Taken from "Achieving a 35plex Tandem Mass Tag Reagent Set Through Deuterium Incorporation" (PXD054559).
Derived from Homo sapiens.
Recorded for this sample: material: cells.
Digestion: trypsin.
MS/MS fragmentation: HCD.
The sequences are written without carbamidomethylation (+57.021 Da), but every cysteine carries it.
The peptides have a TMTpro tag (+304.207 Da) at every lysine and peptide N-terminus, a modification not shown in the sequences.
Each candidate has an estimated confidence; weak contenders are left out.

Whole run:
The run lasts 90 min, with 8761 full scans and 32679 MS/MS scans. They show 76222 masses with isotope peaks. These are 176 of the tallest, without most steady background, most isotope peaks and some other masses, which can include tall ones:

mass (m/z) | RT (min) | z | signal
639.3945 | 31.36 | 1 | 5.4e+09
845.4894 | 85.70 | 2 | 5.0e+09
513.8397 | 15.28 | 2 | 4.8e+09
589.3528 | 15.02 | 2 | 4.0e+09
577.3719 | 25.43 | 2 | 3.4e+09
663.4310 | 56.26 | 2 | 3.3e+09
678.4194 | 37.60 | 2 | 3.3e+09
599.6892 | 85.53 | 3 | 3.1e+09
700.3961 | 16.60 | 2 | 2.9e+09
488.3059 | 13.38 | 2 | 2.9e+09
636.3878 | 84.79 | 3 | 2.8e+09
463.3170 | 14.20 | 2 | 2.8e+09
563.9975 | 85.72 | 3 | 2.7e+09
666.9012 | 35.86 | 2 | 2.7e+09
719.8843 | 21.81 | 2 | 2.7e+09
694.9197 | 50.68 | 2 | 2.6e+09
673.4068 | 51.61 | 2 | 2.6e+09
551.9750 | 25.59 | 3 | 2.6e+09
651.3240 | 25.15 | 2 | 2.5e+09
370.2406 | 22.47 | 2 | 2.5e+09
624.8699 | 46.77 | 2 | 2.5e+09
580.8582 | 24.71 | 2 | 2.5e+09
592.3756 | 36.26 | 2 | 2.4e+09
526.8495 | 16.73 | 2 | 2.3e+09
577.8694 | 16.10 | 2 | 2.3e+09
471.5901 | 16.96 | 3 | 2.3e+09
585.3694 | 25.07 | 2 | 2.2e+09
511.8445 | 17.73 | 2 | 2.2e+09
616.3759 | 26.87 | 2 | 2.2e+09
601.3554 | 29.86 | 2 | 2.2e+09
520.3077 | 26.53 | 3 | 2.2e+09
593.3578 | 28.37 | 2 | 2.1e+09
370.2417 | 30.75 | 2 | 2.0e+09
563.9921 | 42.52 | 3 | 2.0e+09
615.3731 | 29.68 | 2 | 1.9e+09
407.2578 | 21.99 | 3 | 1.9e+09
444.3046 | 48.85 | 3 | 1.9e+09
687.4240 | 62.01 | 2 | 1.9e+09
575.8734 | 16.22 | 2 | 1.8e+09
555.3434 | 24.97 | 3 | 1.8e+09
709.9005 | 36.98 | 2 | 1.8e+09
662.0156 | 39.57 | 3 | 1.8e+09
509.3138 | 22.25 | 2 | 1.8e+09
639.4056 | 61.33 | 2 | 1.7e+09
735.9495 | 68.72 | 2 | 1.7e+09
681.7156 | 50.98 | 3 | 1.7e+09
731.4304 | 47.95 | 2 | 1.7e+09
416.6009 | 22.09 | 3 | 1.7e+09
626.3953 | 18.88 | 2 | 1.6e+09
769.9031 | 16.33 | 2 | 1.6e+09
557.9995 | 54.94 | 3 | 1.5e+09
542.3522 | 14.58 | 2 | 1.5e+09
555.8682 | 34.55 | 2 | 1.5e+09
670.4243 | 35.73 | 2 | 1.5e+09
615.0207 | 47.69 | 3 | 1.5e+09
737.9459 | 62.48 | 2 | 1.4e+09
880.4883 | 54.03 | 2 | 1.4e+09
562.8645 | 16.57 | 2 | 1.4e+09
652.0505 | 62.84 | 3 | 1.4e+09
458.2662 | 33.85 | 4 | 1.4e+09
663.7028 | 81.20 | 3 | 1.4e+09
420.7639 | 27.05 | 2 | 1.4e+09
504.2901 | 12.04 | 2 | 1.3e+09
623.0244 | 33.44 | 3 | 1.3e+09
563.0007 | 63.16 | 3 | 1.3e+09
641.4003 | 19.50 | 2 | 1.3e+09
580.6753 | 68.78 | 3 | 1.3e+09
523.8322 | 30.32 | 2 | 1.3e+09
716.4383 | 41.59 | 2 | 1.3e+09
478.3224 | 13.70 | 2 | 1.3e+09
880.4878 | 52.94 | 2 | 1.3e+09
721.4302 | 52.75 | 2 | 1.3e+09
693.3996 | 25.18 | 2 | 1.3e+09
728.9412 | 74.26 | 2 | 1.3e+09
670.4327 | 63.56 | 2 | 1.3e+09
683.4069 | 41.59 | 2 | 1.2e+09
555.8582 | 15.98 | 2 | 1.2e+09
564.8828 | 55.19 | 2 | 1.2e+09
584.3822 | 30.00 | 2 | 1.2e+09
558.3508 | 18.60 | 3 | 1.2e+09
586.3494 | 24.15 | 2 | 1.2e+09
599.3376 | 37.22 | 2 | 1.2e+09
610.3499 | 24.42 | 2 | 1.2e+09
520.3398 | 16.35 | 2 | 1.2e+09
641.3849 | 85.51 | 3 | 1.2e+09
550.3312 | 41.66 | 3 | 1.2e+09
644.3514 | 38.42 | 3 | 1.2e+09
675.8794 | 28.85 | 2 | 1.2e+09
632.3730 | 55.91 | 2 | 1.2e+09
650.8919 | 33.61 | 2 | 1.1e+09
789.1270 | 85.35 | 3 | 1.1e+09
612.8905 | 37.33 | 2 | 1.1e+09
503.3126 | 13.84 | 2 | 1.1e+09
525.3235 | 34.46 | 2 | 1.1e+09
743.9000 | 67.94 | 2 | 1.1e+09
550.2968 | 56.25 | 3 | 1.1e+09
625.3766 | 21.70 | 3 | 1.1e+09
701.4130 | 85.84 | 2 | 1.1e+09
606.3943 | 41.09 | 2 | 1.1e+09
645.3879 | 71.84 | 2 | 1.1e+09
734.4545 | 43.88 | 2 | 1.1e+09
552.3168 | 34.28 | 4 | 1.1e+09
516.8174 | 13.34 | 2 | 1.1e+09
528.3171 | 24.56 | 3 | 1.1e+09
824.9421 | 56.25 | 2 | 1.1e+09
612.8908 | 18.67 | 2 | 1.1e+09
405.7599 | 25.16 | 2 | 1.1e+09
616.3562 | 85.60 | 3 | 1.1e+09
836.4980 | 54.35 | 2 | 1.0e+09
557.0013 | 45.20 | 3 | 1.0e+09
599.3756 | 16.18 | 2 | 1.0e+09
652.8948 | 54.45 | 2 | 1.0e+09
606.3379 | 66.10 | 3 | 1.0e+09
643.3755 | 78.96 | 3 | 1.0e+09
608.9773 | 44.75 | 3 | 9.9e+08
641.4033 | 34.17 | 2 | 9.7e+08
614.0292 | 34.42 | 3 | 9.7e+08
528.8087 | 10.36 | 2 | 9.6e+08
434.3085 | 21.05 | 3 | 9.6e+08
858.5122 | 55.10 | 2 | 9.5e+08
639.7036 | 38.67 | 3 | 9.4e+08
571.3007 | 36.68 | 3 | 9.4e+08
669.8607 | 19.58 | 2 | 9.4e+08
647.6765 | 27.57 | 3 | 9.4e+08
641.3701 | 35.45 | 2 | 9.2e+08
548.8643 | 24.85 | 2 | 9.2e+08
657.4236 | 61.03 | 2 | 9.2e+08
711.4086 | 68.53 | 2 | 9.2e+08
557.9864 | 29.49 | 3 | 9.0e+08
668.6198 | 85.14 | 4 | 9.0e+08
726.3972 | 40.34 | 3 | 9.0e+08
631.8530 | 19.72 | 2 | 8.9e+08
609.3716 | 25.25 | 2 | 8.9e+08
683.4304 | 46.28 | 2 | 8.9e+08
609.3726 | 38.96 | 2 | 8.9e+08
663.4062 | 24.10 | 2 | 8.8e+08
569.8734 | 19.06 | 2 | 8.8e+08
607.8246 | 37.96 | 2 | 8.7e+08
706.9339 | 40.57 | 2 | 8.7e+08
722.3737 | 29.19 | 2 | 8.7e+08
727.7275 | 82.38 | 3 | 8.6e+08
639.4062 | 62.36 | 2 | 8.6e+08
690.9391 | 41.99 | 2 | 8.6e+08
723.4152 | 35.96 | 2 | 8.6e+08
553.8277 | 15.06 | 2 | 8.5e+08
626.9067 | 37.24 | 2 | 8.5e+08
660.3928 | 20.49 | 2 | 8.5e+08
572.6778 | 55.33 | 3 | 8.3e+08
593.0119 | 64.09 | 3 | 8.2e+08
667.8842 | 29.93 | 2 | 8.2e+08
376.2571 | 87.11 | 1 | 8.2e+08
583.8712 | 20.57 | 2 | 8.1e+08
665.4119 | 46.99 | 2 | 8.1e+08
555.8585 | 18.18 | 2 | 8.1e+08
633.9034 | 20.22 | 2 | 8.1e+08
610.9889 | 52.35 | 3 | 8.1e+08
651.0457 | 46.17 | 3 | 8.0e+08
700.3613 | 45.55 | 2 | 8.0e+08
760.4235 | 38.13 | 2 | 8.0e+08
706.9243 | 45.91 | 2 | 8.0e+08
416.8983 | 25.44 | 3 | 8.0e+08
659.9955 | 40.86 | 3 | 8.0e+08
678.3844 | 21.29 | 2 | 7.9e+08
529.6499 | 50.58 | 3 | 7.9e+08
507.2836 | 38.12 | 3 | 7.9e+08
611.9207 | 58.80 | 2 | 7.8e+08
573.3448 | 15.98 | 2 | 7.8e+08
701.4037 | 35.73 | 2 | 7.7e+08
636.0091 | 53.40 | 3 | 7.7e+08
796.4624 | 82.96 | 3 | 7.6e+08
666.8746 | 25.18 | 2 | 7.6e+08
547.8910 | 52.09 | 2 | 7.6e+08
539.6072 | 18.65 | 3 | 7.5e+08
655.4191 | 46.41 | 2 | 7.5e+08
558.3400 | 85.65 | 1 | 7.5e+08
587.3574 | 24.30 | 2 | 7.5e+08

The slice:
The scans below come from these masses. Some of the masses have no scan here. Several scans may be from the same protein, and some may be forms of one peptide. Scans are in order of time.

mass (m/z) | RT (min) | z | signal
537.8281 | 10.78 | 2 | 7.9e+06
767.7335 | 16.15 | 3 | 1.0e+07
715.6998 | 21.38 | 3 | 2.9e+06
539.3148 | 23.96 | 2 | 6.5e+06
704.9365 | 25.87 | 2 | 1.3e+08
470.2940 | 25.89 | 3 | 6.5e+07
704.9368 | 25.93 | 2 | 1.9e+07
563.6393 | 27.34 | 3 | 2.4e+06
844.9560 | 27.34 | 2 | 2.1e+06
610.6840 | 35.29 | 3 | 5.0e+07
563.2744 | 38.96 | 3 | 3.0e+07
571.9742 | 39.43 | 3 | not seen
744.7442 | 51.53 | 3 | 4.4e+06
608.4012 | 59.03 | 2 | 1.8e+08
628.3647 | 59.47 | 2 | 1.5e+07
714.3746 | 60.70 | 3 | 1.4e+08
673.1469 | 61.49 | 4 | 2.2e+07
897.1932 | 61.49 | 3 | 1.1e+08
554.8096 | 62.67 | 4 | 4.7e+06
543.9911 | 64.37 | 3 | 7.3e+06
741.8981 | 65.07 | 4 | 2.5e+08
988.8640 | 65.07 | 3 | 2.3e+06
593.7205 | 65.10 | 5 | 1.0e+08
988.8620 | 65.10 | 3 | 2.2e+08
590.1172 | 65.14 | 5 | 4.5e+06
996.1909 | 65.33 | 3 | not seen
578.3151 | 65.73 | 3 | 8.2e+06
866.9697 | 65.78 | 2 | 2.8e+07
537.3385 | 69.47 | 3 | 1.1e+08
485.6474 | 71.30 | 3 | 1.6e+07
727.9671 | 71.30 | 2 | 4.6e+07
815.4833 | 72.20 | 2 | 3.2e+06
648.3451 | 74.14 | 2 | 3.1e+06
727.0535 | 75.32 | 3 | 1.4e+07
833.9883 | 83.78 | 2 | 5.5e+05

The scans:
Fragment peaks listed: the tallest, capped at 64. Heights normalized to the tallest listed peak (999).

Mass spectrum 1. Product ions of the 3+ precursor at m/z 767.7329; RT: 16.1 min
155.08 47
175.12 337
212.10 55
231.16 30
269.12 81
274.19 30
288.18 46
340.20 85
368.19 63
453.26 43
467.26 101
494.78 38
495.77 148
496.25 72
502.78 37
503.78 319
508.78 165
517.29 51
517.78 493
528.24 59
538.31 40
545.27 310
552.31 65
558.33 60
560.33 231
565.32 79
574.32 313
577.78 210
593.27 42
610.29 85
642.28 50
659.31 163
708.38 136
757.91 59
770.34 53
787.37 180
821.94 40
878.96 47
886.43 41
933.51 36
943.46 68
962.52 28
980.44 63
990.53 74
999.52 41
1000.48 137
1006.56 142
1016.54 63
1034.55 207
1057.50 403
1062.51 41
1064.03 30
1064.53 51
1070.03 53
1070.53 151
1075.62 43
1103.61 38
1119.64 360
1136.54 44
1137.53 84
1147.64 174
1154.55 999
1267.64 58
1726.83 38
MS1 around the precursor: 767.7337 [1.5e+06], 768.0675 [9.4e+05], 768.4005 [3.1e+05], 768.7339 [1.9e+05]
Ion assignments:
int PG	155.08
y_1	175.12
int NP	212.10
b_1 2+	231.16
int PGGG	269.12
b_2 2+	288.18
int PGGGV	368.19
b_6 2+	467.26
b_7-H2O 2+	508.78
b_7 2+	517.78
y_5-NH3	528.24
y_5	545.27
b_2-NH3	558.33
b_8-H2O 2+	565.32
b_8 2+	574.32
y_12 2+	577.78
y_6-NH3	642.28
y_6	659.31
b_12 2+	708.38
b_13 2+	757.91
y_7-NH3	770.34
y_7	787.37
b_14 2+	821.94
b_15 2+	878.96
y_8	886.43
b_6	933.51
y_9	943.46
y_10	1000.48
a_7	1006.56
b_7-H2O	1016.54
b_7	1034.55
y_11	1057.50
a_8	1119.64
y_12-H2O	1136.54
y_12-NH3	1137.53
b_8	1147.64
y_12	1154.55
y_13	1267.64
y_18	1726.83
Ranked matches: {"RNPSSSTLPGGGVQNPSADR": "99%"}

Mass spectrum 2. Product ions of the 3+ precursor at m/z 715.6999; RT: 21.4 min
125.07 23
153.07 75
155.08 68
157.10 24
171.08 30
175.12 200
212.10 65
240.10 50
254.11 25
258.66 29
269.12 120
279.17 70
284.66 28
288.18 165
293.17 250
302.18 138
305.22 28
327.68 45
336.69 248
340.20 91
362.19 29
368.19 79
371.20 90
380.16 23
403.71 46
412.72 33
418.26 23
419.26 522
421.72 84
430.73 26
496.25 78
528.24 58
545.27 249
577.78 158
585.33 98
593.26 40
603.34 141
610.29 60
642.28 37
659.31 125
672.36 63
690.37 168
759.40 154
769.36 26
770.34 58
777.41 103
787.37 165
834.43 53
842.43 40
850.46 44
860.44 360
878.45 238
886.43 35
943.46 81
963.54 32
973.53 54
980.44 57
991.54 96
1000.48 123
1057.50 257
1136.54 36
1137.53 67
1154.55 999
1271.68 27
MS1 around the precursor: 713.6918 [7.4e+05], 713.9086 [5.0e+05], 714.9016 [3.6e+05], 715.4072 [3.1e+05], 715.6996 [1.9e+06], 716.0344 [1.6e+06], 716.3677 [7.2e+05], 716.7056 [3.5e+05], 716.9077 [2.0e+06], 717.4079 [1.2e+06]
Against scan 1, this peptide measures about 156.10 Da lighter. The peaks in common include scan 1's y_6, y_7, y_8, y_9, y_10, y_11, y_12 and y_12 2+. Moved by the same mass: scan 1's b_6 to 777.41 (b_5 here), b_7 to 878.45 (b_6 here), b_8 to 991.54 (b_7 here).
Ion assignments:
int PG	155.08
int GV	157.10
y_1	175.12
int NP	212.10
int PGGG	269.12
cleaved tag	305.22
int PGGGV	368.19
b_1	419.26
int PGGGVQ	496.25
y_5-NH3	528.24
y_5	545.27
y_12 2+	577.78
b_3-H2O	585.33
b_3	603.34
y_6-NH3	642.28
y_6	659.31
b_4-H2O	672.36
b_4	690.37
b_5-H2O	759.40
y_7-H2O	769.36
y_7-NH3	770.34
b_5	777.41
y_7	787.37
a_6	850.46
b_6-H2O	860.44
b_6	878.45
y_8	886.43
y_9	943.46
a_7	963.54
b_7-H2O	973.53
b_7	991.54
y_10	1000.48
y_11	1057.50
y_12-H2O	1136.54
y_12-NH3	1137.53
y_12	1154.55
Ranked matches: {"NPSSSTLPGGGVQNPSADR": "99%"}

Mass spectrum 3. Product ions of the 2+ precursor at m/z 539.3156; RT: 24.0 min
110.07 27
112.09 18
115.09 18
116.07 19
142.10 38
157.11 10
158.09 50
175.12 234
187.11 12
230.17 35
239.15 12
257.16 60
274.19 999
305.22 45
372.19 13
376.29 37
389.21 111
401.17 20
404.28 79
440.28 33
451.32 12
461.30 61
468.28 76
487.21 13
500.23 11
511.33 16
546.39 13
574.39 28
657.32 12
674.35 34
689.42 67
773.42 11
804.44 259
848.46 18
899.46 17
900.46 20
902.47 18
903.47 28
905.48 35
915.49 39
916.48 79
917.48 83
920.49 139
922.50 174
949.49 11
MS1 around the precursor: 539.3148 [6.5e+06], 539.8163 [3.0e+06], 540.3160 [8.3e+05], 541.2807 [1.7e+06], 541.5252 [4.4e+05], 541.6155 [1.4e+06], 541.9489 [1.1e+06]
Ion assignments:
imm R-NH3	112.09
y_1-H2O	157.11
y_1-NH3	158.09
y_1	175.12
y_2-NH3	257.16
y_2	274.19
cleaved tag	305.22
y_3-NH3	372.19
a_1	376.29
y_3	389.21
int GIDD	401.17
b_1	404.28
b_2	461.30
y_4-NH3	487.21
a_3	546.39
b_3	574.39
y_6-NH3	657.32
y_6	674.35
b_4	689.42
b_5	804.44
Ranked matches: {"VGIDDVR": "99%"}

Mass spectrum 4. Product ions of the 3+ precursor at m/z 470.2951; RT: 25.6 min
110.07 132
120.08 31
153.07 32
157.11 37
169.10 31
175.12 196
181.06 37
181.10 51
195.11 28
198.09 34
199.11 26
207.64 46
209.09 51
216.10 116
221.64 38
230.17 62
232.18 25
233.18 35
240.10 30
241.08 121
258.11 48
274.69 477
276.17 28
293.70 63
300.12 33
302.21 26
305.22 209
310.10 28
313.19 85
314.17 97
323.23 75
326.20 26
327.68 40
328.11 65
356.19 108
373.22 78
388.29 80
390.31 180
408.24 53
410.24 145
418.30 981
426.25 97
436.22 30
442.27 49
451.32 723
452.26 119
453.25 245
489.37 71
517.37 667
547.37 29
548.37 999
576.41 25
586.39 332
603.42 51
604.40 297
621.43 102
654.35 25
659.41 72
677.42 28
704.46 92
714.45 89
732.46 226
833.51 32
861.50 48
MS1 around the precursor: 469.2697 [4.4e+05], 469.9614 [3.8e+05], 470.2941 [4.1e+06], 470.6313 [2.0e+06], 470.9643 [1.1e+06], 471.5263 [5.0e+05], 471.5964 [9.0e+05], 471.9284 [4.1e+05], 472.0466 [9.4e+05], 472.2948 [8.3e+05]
Ion assignments:
int SQ-H2O	198.09
int SQ	216.10
int QE-H2O	240.10
int QE	258.11
y_2 2+	274.69
cleaved tag	305.22
a_1	390.31
b_1	418.30
y_1	451.32
a_2	489.37
b_2	517.37
y_2	548.37
a_3	576.41
b_3-H2O	586.39
b_3	604.40
y_3-H2O	659.41
y_3	677.42
a_4	704.46
b_4-H2O	714.45
b_4	732.46
a_5	833.51
b_5	861.50
Ranked matches: {"LVSQEPK": "99%"}

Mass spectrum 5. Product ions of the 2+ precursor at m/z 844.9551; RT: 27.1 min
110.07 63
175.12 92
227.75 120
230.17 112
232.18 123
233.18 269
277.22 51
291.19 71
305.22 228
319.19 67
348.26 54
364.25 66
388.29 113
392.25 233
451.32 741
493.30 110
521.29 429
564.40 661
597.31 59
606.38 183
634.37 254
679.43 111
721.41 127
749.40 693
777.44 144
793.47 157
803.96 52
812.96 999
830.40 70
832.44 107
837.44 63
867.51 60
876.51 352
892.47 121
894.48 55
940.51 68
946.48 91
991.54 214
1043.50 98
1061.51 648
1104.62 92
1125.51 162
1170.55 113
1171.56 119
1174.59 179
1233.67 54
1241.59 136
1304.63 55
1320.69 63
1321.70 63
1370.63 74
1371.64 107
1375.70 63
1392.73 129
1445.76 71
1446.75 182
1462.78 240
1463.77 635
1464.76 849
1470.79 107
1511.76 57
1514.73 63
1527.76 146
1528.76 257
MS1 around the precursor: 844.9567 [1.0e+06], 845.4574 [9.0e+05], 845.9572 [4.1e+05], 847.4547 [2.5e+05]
Ion assignments:
cleaved tag	305.22
a_1	364.25
b_1	392.25
y_1	451.32
a_2	493.30
b_2	521.29
y_2	564.40
a_3	606.38
b_3	634.37
y_3	679.43
a_4	721.41
b_4	749.40
y_4	793.47
precursor-CH4SO 2+	812.96
b_5-CH4SO	832.44
y_5-CH4SO	876.51
y_5	940.51
b_6-CH4SO	946.48
y_6-CH4SO	991.54
b_7-CH4SO	1061.51
y_7-CH4SO	1104.62
b_7	1125.51
b_8-CH4SO	1174.59
y_8-CH4SO	1233.67
Ranked matches: {"SEIDM[+15.9949]NDIK": "99%"}

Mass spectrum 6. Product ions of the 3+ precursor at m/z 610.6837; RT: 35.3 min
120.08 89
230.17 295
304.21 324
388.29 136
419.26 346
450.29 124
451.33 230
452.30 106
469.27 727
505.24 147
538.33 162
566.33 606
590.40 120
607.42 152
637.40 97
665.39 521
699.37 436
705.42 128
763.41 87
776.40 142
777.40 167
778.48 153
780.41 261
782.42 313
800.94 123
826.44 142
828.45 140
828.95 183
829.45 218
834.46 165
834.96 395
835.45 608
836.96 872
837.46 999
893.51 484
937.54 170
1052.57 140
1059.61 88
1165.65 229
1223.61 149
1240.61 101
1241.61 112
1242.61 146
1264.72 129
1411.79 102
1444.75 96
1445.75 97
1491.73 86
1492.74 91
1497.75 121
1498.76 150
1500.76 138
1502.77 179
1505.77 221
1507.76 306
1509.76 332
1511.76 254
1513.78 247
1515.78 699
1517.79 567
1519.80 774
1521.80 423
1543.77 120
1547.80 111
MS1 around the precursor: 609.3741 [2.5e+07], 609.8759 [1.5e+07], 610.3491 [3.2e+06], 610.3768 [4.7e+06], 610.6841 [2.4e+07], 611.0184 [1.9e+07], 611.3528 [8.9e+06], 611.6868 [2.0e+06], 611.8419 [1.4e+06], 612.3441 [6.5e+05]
Ion assignments:
imm F	120.08
y_2 2+	304.21
b_1	419.26
y_5 2+	469.27
a_2	538.33
b_2	566.33
y_2-NH3	590.40
y_2	607.42
a_3	637.40
b_3	665.39
y_3-NH3	705.42
b_4	778.48
b_5	893.51
y_5	937.54
y_6	1052.57
y_7	1165.65
b_8	1223.61
y_8	1264.72
y_9	1411.79
Ranked matches: {"NFVLDNTDRK": "99%"}

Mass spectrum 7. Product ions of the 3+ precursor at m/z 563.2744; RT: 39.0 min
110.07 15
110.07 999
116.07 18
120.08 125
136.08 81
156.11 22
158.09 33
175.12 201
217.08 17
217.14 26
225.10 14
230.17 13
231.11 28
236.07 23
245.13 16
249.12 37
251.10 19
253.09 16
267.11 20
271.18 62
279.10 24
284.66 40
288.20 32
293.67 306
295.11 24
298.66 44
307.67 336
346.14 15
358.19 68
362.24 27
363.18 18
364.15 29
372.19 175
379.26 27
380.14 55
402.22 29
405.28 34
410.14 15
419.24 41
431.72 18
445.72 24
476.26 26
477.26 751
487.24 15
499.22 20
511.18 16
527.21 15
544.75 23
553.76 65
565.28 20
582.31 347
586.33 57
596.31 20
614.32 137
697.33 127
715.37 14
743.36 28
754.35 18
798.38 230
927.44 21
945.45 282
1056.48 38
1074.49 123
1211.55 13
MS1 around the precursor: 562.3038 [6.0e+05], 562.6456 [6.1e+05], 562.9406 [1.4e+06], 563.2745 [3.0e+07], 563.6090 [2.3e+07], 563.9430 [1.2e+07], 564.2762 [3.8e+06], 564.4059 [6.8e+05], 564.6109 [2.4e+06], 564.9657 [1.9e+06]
Ion assignments:
imm H	110.07
imm F	120.08
imm Y	136.08
y_1-NH3	158.09
y_1	175.12
int TD	217.08
int MI-CO	217.14
int DH-CO	225.10
int FT-H2O	231.11
int MI	245.13
int FT	249.12
int DY-CO	251.10
int DH	253.09
int HE	267.11
y_2-NH3	271.18
int DY	279.10
y_2	288.20
int YM	295.11
b_3-H2O 2+	298.66
b_3 2+	307.67
int FTD-H2O	346.14
b_1	362.24
b_4-H2O 2+	363.18
int FTD	364.15
b_4 2+	372.19
int TDY	380.14
y_3-NH3	402.22
int DYM	410.14
y_3	419.24
b_5 2+	445.72
b_2	477.26
b_6-H2O 2+	487.24
int TDYM	511.18
int FTDY	527.21
b_7-H2O 2+	544.75
b_7 2+	553.76
y_4-NH3	565.28
y_4	582.31
a_3	586.33
b_3-H2O	596.31
b_3	614.32
y_5	697.33
a_4	715.37
b_4	743.36
y_6	798.38
y_7-H2O	927.44
y_7	945.45
y_8-H2O	1056.48
y_8	1074.49
y_9	1211.55
Ranked matches: {"GDHEFTDYMIR": "99%"}

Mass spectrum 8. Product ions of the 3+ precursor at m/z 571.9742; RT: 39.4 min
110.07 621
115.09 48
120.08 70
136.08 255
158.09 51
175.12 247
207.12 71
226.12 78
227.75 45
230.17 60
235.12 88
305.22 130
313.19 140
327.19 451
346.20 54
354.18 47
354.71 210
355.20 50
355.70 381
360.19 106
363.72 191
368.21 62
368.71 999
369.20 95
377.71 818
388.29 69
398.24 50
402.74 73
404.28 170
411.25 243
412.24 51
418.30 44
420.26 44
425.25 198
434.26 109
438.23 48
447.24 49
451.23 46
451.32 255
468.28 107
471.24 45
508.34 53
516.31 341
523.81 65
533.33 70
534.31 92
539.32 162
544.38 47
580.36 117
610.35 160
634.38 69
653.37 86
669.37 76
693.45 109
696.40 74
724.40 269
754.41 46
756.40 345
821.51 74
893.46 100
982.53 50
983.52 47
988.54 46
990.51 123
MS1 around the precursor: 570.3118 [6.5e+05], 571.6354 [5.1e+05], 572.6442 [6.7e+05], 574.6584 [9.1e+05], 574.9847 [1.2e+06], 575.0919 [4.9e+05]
Ion assignments:
imm H	110.07
imm F	120.08
imm Y	136.08
y_1-NH3	158.09
y_1	175.12
cleaved tag	305.22
int AANP	354.18
y_7-H2O 2+	438.23
y_7 2+	447.24
b_1	468.28
b_6-NH3 2+	471.24
b_2	539.32
b_3	610.35
y_5	669.37
a_4	696.40
b_4	724.40
y_6	756.40
y_7	893.46
y_8	990.51
Ranked matches: {"YAANPHSFVFTR": "99%"}

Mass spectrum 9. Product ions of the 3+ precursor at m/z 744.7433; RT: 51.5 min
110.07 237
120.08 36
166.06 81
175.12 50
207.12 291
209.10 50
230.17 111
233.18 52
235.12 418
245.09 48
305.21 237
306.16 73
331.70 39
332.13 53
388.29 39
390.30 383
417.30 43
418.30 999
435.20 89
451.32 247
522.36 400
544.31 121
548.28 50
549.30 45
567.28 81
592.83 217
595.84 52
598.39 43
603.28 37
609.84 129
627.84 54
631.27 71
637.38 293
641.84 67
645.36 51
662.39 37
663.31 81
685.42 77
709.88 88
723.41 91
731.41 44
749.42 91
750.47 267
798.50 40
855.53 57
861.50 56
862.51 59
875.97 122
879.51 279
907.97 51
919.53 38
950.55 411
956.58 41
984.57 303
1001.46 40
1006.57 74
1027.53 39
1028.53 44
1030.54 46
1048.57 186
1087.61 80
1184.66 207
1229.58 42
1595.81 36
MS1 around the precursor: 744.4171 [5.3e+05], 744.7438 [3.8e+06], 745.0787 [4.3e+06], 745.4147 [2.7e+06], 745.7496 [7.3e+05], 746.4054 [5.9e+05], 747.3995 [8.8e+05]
Ion assignments:
imm H	110.07
int PH-CO	207.12
int HA	209.10
int PH	235.12
int PM[+15.9949]	245.09
cleaved tag	305.21
int PHA	306.16
int PM[+15.9949]S	332.13
a_1	390.30
b_1	418.30
int EPHA	435.20
y_1	451.32
y_2	522.36
y_7 2+	544.31
int PHAEL	548.28
y_8 2+	592.83
b_3-CH4SO	598.39
int PM[+15.9949]SLGE	631.27
y_3	637.38
b_9 2+	641.84
b_3	662.39
int PHAELD	663.31
b_4-CH4SO	685.42
precursor-CH4SO 3+	723.41
b_4-H2O	731.41
b_4	749.42
y_4	750.47
b_5-CH4SO	798.50
b_6-CH4SO	855.53
y_5-H2O	861.50
b_5	862.51
y_14-CH4SO 2+	875.97
y_5	879.51
y_14 2+	907.97
b_6	919.53
y_6	950.55
b_7-CH4SO	984.57
b_7	1048.57
y_7	1087.61
y_8	1184.66
Ranked matches: {"IPM[+15.9949]SLGEPHAELDAK": "99%"}

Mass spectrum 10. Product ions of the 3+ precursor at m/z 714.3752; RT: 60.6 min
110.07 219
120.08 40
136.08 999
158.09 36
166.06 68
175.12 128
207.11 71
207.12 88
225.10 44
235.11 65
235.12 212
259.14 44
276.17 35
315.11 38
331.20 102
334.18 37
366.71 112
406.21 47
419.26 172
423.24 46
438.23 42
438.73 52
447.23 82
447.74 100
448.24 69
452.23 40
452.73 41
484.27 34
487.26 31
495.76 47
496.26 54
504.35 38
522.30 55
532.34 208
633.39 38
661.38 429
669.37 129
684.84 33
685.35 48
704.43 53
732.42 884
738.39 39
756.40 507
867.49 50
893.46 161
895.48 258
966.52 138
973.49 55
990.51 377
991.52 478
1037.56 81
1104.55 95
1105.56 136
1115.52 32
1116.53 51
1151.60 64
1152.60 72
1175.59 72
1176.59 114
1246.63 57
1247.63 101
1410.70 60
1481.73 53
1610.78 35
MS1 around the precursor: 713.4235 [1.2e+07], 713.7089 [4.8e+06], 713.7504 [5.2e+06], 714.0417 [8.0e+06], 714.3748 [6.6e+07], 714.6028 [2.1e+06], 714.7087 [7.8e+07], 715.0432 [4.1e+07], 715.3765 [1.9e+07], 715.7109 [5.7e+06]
Against scan 8, the neutral mass is about 427.20 Da heavier. Recurring here: that scan's y_1, y_5, y_6, y_7, y_7 2+ and y_8. Moved by the same mass: that scan's b_1 to 895.48 (b_5 here), b_2 to 966.52 (b_6 here), b_3 to 1037.56 (b_7 here), b_4 to 1151.60 (b_8 here).
Ion assignments:
imm H	110.07
imm F	120.08
imm Y	136.08
y_1-NH3	158.09
y_1	175.12
int AY-CO	207.11
int PH-CO	207.12
int HS	225.10
int AY	235.11
int PH	235.12
y_2-NH3	259.14
y_2	276.17
int SFV	334.18
y_3-NH3	406.21
b_1	419.26
y_3	423.24
y_7-H2O 2+	438.23
y_7 2+	447.23
y_8 2+	495.76
y_8 2+ iso1	496.26
a_2	504.35
y_4	522.30
b_2	532.34
a_3	633.39
b_3	661.38
y_5	669.37
b_10-NH3 2+	684.84
b_10-NH3 2+ iso1	685.35
a_4	704.43
b_4	732.42
y_6-H2O	738.39
y_6	756.40
a_5	867.49
y_7	893.46
b_5	895.48
b_6	966.52
y_8-NH3	973.49
y_8	990.51
b_7	1037.56
y_9	1104.55
b_8	1151.60
b_8 iso1	1152.60
y_10	1175.59
y_11	1246.63
Ranked matches: {"NLEAYAANPHSFVFTR": "99%"}

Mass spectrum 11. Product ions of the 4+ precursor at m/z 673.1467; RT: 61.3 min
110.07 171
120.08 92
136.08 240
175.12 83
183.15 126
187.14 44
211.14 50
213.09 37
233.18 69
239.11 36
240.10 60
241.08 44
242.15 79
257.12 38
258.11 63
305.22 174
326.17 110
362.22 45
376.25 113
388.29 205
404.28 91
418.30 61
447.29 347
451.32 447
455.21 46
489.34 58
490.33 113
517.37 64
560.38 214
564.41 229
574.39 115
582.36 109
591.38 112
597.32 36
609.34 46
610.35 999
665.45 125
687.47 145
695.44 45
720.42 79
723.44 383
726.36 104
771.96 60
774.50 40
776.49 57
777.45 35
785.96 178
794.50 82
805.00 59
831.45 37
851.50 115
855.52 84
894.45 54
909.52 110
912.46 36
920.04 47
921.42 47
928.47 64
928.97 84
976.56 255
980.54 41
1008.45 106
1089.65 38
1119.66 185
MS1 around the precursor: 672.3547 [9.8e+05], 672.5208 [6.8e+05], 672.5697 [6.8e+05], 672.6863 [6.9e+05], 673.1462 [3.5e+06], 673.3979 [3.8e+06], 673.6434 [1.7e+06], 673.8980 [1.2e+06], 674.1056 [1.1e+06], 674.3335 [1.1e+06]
Ion assignments:
imm Y	136.08
int PL-CO	183.15
int PL	211.14
int QE-H2O	240.10
int LQ	242.15
int QE	258.11
cleaved tag	305.22
int PLD	326.17
b_1	376.25
b_2	447.29
y_1	451.32
int PLDE	455.21
int GK	490.33
y_2	564.41
a_3	582.36
int TGK	591.38
b_3	610.35
y_3	665.45
a_4	695.44
int ETGK	720.42
b_4	723.44
y_8 2+	776.49
b_9-NH3 2+	777.45
b_9 2+	785.96
y_4	794.50
y_9 2+	805.00
b_5	851.50
y_10 2+	855.52
y_5	909.52
y_11 2+	920.04
b_6	980.54
y_7	1119.66
Ranked matches: {"AAYLQETGKPLDETLK": "99%"}

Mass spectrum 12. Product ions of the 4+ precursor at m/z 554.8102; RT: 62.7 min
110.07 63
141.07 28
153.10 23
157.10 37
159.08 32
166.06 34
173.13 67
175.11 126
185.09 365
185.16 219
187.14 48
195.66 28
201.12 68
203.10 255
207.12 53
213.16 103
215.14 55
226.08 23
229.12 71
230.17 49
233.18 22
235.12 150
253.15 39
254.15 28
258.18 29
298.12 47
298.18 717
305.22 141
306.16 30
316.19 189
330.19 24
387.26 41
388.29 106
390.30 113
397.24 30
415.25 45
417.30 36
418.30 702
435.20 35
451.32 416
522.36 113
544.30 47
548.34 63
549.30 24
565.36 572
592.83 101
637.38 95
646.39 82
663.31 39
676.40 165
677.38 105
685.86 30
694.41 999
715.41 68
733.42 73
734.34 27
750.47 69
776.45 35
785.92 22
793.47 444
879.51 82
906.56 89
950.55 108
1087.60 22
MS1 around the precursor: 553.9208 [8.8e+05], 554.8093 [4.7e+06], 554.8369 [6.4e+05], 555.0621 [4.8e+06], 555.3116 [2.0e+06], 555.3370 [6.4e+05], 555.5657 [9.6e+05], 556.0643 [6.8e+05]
Compared with scan 9, the neutral mass is about 16.00 Da lighter. Recurring here: that scan's y_2, y_3, y_4, y_5, y_6, y_7, y_7 2+ and y_8 2+. Moved by the same mass: scan 9's b_3 to 646.39, b_4 to 733.42.
Ion assignments:
imm H	110.07
cleaved tag	305.22
int PHA	306.16
a_1	390.30
b_1	418.30
int EPHA	435.20
y_1	451.32
y_2	522.36
y_7 2+	544.30
y_8 2+	592.83
y_3	637.38
b_3	646.39
int PHAELD	663.31
y_10 2+	685.86
b_4-H2O	715.41
b_4	733.42
y_4	750.47
y_12 2+	785.92
y_5	879.51
y_6	950.55
y_7	1087.60
Ranked matches: {"IPMSLGEPHAELDAK": "99%"}

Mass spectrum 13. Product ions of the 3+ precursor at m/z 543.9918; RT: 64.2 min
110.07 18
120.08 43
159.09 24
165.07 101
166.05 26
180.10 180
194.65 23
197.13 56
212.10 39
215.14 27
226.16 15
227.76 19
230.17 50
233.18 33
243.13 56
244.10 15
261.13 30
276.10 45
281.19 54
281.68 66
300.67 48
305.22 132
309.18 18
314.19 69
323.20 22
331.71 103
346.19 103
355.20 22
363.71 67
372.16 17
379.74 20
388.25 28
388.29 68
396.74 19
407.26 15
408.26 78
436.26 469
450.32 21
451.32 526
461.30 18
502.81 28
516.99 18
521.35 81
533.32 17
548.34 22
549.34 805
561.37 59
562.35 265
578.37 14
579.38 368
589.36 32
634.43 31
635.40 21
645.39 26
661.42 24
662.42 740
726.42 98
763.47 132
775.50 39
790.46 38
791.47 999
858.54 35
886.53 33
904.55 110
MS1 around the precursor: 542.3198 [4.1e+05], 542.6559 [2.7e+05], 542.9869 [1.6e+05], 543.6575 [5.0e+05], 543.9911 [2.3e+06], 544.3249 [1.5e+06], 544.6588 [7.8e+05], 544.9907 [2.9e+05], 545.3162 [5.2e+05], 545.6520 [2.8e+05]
Ion assignments:
int LE-CO	215.14
y_1 2+	226.16
int LE	243.13
int IM[+15.9949]	261.13
int M[+15.9949]Q	276.10
y_2-NH3 2+	281.68
cleaved tag	305.22
y_3-CH4SO 2+	331.71
y_3-NH3 2+	355.20
y_3 2+	363.71
a_1	408.26
b_1	436.26
y_1	451.32
a_2	521.35
b_2	549.34
y_2-H2O	561.37
y_2-NH3	562.35
y_2	579.38
a_3	634.43
b_3	662.42
y_3	726.42
a_4	763.47
y_4-CH4SO	775.50
b_4	791.47
b_5-H2O	886.53
b_5	904.55
Ranked matches: {"MILEIM[+15.9949]QK": "99%"}

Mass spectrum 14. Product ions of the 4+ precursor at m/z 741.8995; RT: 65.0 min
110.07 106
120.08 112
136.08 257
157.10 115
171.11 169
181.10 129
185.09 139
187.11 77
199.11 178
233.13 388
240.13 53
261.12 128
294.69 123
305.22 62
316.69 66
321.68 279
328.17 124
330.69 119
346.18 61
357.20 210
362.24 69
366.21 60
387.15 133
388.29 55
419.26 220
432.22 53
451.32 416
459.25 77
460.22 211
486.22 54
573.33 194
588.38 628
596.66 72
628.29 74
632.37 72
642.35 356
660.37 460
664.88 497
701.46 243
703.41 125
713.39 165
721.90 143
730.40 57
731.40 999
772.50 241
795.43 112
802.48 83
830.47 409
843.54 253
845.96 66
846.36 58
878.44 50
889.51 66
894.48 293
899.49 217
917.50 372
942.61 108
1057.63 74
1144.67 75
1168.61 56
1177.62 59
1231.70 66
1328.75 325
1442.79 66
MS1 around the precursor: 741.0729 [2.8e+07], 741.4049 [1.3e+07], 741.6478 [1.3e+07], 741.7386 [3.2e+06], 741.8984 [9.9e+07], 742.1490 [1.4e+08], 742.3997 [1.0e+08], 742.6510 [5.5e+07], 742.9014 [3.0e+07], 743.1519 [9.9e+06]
Ion assignments:
imm H	110.07
imm F	120.08
imm Y	136.08
int SP-CO	157.10
int AV	171.11
int PT-H2O	181.10
int SP	185.09
int VS	187.11
int PT	199.11
int PY-CO	233.13
int PY	261.12
y_2 2+	294.69
cleaved tag	305.22
int PTF-H2O	328.17
int PTF	346.18
b_1	362.24
int PSSD	387.15
b_2	419.26
y_1	451.32
int PTFN	460.22
int PSSDV	486.22
b_4	573.33
y_2	588.38
y_14 3+	596.66
a_5	632.37
b_5-H2O	642.35
b_5	660.37
y_10 2+	664.88
y_3	701.46
a_6	703.41
b_6-H2O	713.39
y_11 2+	721.90
b_6	731.40
y_4	772.50
y_12 2+	795.43
a_7	802.48
b_7	830.47
y_5	843.54
y_13 2+	845.96
a_8	889.51
y_14 2+	894.48
b_8-H2O	899.49
b_8	917.50
y_6	942.61
y_7	1057.63
y_8	1144.67
b_10	1177.62
y_9	1231.70
y_10	1328.75
y_11	1442.79
Ranked matches: {"GGPGSAVSPYPTFNPSSDVAALHK": "99%"}

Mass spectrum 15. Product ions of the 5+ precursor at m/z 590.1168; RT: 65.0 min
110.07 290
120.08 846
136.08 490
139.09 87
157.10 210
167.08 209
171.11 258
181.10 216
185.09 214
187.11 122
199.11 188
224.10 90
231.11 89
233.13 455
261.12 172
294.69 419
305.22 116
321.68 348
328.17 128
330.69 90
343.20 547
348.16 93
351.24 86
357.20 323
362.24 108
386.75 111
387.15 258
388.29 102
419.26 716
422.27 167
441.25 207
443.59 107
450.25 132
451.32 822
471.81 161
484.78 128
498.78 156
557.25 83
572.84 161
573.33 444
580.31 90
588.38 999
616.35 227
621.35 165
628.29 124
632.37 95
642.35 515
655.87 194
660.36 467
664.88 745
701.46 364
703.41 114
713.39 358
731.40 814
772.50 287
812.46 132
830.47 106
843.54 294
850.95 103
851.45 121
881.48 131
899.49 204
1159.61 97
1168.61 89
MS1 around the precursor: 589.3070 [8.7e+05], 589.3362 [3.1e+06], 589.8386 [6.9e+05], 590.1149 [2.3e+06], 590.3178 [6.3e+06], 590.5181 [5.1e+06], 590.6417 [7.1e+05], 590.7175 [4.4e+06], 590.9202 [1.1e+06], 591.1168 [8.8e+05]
Ion assignments: no ion series assigned
Ranked matches: unidentified

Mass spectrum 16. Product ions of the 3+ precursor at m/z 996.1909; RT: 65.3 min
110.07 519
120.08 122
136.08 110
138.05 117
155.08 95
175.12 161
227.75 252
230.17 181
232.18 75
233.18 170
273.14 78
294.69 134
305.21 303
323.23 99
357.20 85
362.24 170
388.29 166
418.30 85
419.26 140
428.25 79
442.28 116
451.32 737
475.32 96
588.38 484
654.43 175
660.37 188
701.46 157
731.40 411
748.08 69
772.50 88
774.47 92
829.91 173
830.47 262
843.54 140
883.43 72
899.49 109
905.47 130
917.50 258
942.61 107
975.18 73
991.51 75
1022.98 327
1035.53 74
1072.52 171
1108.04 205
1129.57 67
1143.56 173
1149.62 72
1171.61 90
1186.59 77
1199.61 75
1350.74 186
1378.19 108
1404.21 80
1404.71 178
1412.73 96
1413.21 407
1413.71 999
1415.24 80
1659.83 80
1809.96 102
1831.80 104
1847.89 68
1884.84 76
Against scan 14, this peptide measures about 21.98 Da heavier. The peaks in common include scan 14's b_8, y_1, y_2, y_2 2+, y_3, y_4, y_5 and y_6. Shifted by that mass, divided by the ion's charge: that scan's y_10 to 1350.74, y_14 2+ to 905.47.
Ion assignments:
imm H	110.07
imm F	120.08
imm Y	136.08
int GP	155.08
y_2 2+	294.69
cleaved tag	305.21
b_1	362.24
b_2	419.26
y_1	451.32
y_2	588.38
b_5	660.37
y_3	701.46
b_6	731.40
y_4	772.50
b_7	830.47
y_5	843.54
b_8-H2O	899.49
y_14 2+	905.47
b_8	917.50
y_6	942.61
y_16 2+	1035.53
y_8-NH3	1149.62
y_10	1350.74
y_14	1809.96
Ranked matches: {"GGPGSAVSPYPTFNPSSDVAALHK with a sodium ion in place of a proton (+21.982 Da) (unlocalised)": "90%"}

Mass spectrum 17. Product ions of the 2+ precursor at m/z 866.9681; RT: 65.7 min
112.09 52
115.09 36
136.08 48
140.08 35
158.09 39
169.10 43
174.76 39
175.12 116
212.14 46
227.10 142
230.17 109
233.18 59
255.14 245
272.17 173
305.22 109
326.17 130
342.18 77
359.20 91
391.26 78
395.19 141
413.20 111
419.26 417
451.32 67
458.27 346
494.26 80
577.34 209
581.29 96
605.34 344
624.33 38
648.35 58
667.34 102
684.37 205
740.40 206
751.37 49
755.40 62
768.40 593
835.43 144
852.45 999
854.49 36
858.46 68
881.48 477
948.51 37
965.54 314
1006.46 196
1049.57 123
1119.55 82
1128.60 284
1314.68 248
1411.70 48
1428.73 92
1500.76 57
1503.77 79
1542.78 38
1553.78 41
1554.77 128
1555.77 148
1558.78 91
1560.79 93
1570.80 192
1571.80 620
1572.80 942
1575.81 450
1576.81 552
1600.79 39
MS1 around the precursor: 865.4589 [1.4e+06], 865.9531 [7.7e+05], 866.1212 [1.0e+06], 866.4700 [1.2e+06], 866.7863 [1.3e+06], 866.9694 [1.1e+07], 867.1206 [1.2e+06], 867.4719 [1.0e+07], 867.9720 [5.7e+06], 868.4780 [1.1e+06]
Ion assignments:
imm R-NH3	112.09
imm Y	136.08
y_1-NH3	158.09
int PA	169.10
y_1	175.12
int PE	227.10
y_2-NH3	255.14
y_2	272.17
cleaved tag	305.22
int PEV	326.17
y_3-NH3	342.18
y_3	359.20
a_1	391.26
int PAPE	395.19
int PEVS	413.20
b_1	419.26
y_4	458.27
int PAPEV	494.26
a_2	577.34
int PAPEVS	581.29
b_2	605.34
y_6-NH3	667.34
y_6	684.37
a_3	740.40
b_3-NH3	751.37
y_7	755.40
b_3	768.40
y_8-NH3	835.43
y_8	852.45
precursor-NH3 2+	858.46
b_4	881.48
y_9-NH3	948.51
y_9	965.54
b_6	1049.57
y_10	1128.60
y_11	1314.68
Ranked matches: {"NWYLPAPEVSPR": "99%"}

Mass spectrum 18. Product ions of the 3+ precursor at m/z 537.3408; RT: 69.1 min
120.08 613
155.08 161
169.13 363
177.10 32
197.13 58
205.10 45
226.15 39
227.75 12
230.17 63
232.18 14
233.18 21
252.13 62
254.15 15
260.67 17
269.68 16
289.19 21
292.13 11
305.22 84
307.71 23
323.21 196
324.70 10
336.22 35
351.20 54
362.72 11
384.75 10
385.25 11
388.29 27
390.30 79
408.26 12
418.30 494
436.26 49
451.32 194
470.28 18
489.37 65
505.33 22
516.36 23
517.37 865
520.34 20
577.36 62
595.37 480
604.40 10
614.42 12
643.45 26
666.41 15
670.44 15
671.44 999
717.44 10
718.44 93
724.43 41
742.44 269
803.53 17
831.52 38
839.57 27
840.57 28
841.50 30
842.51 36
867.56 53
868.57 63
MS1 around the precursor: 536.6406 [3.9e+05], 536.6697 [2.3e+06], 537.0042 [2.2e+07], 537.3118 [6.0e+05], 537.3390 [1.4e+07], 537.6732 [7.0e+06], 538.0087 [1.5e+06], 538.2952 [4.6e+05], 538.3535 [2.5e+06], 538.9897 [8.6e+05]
Ion assignments:
imm F	120.08
int PG	155.08
int VP-CO	169.13
int FG-CO	177.10
int VP	197.13
int FG	205.10
int PGP	252.13
int VPG	254.15
y_2-H2O 2+	260.67
y_2 2+	269.68
y_3-H2O 2+	289.19
int FGS	292.13
cleaved tag	305.22
int VPGP	351.20
y_4-H2O 2+	362.72
a_1	390.30
b_1	418.30
y_1	451.32
a_2	489.37
b_2	517.37
y_2-H2O	520.34
y_3-H2O	577.36
y_3	595.37
b_3	614.42
a_4	643.45
b_4	671.44
y_4-H2O	724.43
y_4	742.44
a_6	839.57
a_6 iso1	840.57
y_5	841.50
y_5 iso1	842.51
b_6	867.56
b_6 iso1	868.57
Ranked matches: {"LVPGPVFGSK with an M+1 precursor": "90%"}

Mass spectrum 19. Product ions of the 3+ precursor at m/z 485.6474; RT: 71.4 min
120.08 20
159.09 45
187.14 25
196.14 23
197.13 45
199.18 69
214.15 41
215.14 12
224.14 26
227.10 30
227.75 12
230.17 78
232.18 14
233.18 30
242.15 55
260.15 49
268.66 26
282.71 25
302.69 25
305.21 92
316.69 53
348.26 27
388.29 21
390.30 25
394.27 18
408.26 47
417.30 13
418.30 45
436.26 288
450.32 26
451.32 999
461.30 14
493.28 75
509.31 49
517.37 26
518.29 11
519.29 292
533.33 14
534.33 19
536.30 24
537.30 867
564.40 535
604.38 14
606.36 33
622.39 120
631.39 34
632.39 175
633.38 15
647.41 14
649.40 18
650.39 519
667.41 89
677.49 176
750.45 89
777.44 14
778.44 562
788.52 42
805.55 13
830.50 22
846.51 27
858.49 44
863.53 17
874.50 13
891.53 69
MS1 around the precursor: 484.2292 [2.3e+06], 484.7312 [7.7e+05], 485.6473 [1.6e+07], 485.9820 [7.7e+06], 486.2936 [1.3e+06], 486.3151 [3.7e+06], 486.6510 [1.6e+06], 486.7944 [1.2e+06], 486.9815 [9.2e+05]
Ion assignments:
int TL-CO	187.14
int TL-H2O	197.13
int LQ-CO	214.15
int TL	215.14
int LQ	242.15
y_2 2+	282.71
cleaved tag	305.21
a_1	408.26
b_1	436.26
y_1	451.32
a_2	509.31
b_2-H2O	519.29
b_2	537.30
y_2	564.40
a_3	622.39
b_3	650.39
y_3	677.49
a_4	750.45
b_4	778.44
y_4-NH3	788.52
y_4	805.55
a_5	863.53
b_5-NH3	874.50
b_5	891.53
Ranked matches: {"MTLQLIK": "99%"}

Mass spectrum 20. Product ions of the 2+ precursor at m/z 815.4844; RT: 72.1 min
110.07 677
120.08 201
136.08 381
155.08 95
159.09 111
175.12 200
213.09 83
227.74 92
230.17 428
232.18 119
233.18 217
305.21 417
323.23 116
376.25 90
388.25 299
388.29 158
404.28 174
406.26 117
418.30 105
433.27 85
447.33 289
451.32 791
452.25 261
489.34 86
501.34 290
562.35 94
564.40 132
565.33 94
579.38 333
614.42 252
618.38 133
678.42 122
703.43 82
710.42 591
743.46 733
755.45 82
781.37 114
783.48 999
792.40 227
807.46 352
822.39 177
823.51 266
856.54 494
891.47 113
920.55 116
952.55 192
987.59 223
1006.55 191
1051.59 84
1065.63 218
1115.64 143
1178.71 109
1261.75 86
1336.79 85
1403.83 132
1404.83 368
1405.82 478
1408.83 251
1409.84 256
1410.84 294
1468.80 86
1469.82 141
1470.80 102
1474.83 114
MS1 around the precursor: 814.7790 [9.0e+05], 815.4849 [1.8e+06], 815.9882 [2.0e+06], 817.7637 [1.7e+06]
Ion assignments:
cleaved tag	305.21
y_1	451.32
b_1	452.25
b_2-CH4SO	501.34
y_2-NH3	562.35
b_2	565.33
y_2	579.38
b_3-CH4SO	614.42
b_3	678.42
y_3	710.42
b_4-CH4SO	743.46
precursor-CH4SO 2+	783.48
b_4	807.46
y_4	823.51
b_5-CH4SO	856.54
b_5	920.55
y_5	952.55
b_6-CH4SO	987.59
b_6	1051.59
y_6	1065.63
b_7-CH4SO	1115.64
y_7	1178.71
Ranked matches: {"M[+15.9949]ILEIMQK": "99%"}

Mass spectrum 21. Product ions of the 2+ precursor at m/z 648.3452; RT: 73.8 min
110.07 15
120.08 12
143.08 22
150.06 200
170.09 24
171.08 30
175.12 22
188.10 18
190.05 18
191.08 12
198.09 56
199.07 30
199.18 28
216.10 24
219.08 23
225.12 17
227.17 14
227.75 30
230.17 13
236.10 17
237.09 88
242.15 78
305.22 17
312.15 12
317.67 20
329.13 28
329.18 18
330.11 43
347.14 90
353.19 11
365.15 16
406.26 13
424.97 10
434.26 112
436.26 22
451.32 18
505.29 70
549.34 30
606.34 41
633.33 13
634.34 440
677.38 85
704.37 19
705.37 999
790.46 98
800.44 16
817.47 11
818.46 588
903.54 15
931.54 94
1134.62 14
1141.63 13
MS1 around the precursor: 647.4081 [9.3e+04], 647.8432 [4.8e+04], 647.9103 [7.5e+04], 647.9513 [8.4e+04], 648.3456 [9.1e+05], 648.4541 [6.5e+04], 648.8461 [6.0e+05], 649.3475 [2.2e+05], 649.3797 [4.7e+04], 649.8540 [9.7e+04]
Ion assignments:
y_1	150.06
int QS-CO	188.10
int QS-H2O	198.09
int LL-CO	199.18
int QS	216.10
y_2-H2O	219.08
int LL	227.17
y_2	237.09
int LQ	242.15
cleaved tag	305.22
int LQS	329.18
y_3-H2O	347.14
y_3	365.15
a_1	406.26
b_1	434.26
b_2	505.29
a_3	606.34
b_3	634.34
a_4	677.38
b_4	705.37
a_5	790.46
b_5-H2O	800.44
b_5	818.46
a_6	903.54
b_6	931.54
Ranked matches: {"EAEALLQSM": "99%"}

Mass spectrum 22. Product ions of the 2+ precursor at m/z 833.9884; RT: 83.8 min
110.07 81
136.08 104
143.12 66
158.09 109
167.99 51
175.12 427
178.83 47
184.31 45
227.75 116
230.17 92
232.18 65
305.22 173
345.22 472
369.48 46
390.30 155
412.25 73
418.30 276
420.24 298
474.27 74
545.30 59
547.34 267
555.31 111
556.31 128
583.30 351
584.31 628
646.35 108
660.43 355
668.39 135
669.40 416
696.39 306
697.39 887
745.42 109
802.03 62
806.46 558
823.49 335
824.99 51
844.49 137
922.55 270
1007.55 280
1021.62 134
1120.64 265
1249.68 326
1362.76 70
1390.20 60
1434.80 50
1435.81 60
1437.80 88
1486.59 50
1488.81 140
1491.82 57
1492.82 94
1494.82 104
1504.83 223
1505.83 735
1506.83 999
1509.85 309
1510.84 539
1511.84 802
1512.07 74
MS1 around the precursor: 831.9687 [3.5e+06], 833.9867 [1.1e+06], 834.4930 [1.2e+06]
Ion assignments:
imm Y	136.08
y_1-NH3	158.09
y_1	175.12
cleaved tag	305.22
y_3	345.22
a_1	390.30
b_1	418.30
y_4	474.27
y_5	545.30
b_2	547.34
y_6	646.35
b_3	660.43
y_7	745.42
b_4	823.49
precursor-H2O 2+	824.99
y_8	844.49
b_5	922.55
y_9	1007.55
b_6	1021.62
y_10	1120.64
y_11	1249.68
Ranked matches: {"LEIYVVTAEGLR": "99%"}

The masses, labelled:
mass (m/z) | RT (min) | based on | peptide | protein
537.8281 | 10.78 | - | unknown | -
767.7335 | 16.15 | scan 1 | RNPSSSTLPGGGVQNPSADR | GGA2
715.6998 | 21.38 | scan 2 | NPSSSTLPGGGVQNPSADR | GGA2
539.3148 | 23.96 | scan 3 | VGIDDVR | CMTR1
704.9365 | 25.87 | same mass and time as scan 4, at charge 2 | LVSQEPK | DDB1 (or a close relative)
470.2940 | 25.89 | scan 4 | LVSQEPK | DDB1 (or a close relative)
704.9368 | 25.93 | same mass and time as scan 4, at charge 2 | LVSQEPK | DDB1 (or a close relative)
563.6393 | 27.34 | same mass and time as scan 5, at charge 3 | SEIDM[+15.9949]NDIK | ANXA1
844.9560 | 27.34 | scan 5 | SEIDM[+15.9949]NDIK | ANXA1
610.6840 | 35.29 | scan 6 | NFVLDNTDRK | CMTR1
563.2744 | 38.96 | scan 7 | GDHEFTDYMIR | CMTR1
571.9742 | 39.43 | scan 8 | YAANPHSFVFTR | PPAN
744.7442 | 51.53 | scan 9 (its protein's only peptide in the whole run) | IPM[+15.9949]SLGEPHAELDAK | PIH1D1 (rests on one peptide)
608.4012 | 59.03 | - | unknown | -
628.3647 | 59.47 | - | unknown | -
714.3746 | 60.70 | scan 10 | NLEAYAANPHSFVFTR | PPAN
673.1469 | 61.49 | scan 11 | AAYLQETGKPLDETLK | ANXA1
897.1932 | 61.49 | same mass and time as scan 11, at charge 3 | AAYLQETGKPLDETLK | ANXA1
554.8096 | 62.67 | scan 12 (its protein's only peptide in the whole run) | IPMSLGEPHAELDAK | PIH1D1 (rests on one peptide)
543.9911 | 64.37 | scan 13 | MILEIM[+15.9949]QK | IGF2BP2
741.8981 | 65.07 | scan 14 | GGPGSAVSPYPTFNPSSDVAALHK | ANXA1
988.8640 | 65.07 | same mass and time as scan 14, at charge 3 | GGPGSAVSPYPTFNPSSDVAALHK | ANXA1
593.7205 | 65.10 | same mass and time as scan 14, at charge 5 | GGPGSAVSPYPTFNPSSDVAALHK | ANXA1
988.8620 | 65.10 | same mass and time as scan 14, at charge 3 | GGPGSAVSPYPTFNPSSDVAALHK | ANXA1
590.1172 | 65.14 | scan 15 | unknown | -
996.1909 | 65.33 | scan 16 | GGPGSAVSPYPTFNPSSDVAALHK with a sodium ion in place of a proton (+21.982 Da) (unlocalised) | ANXA1
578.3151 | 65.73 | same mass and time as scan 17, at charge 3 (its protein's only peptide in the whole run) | NWYLPAPEVSPR | ERMP1 (rests on one peptide)
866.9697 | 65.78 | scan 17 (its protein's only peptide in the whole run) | NWYLPAPEVSPR | ERMP1 (rests on one peptide)
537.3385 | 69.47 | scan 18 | LVPGPVFGSK with an M+1 precursor | LMAN2
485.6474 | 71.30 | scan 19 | MTLQLIK | PPAN
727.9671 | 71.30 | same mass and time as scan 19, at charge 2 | MTLQLIK | PPAN
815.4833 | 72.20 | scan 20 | M[+15.9949]ILEIMQK | IGF2BP2
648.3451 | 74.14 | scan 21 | EAEALLQSM | DYNC1I2
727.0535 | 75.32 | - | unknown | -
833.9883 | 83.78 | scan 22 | LEIYVVTAEGLR | DDB1

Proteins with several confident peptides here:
- Scans 1 and 2: 2 peptides of ADP-ribosylation factor-binding protein GGA2 (GGA2, Q9UJY4). These scans cover residues 397-416 of its 613 residues.
- Scans 3, 6 and 7: 3 peptides of Cap-specific mRNA (nucleoside-2'-O-)-methyltransferase 1 (CMTR1, Q8N1G2). These scans cover residues 347-356, 451-457 and 488-498 of its 835 residues.
- Scans 4 and 22: 2 peptides of DNA damage-binding protein 1 (DDB1, Q16531). These scans cover residues 39-50 and 478-484 of its 1140 residues. 1 of the peptides could also come from a close relative.
- Scans 5, 11, 14 and 16: 3 peptides of Annexin A1 (ANXA1, P04083). These scans cover residues 30-53, 82-97 and 304-312 of its 346 residues.
- Scans 8, 10 and 19: 3 peptides of Suppressor of SWI4 1 homolog (PPAN, Q9NQ55). These scans cover residues 21-36 and 279-285 of its 473 residues.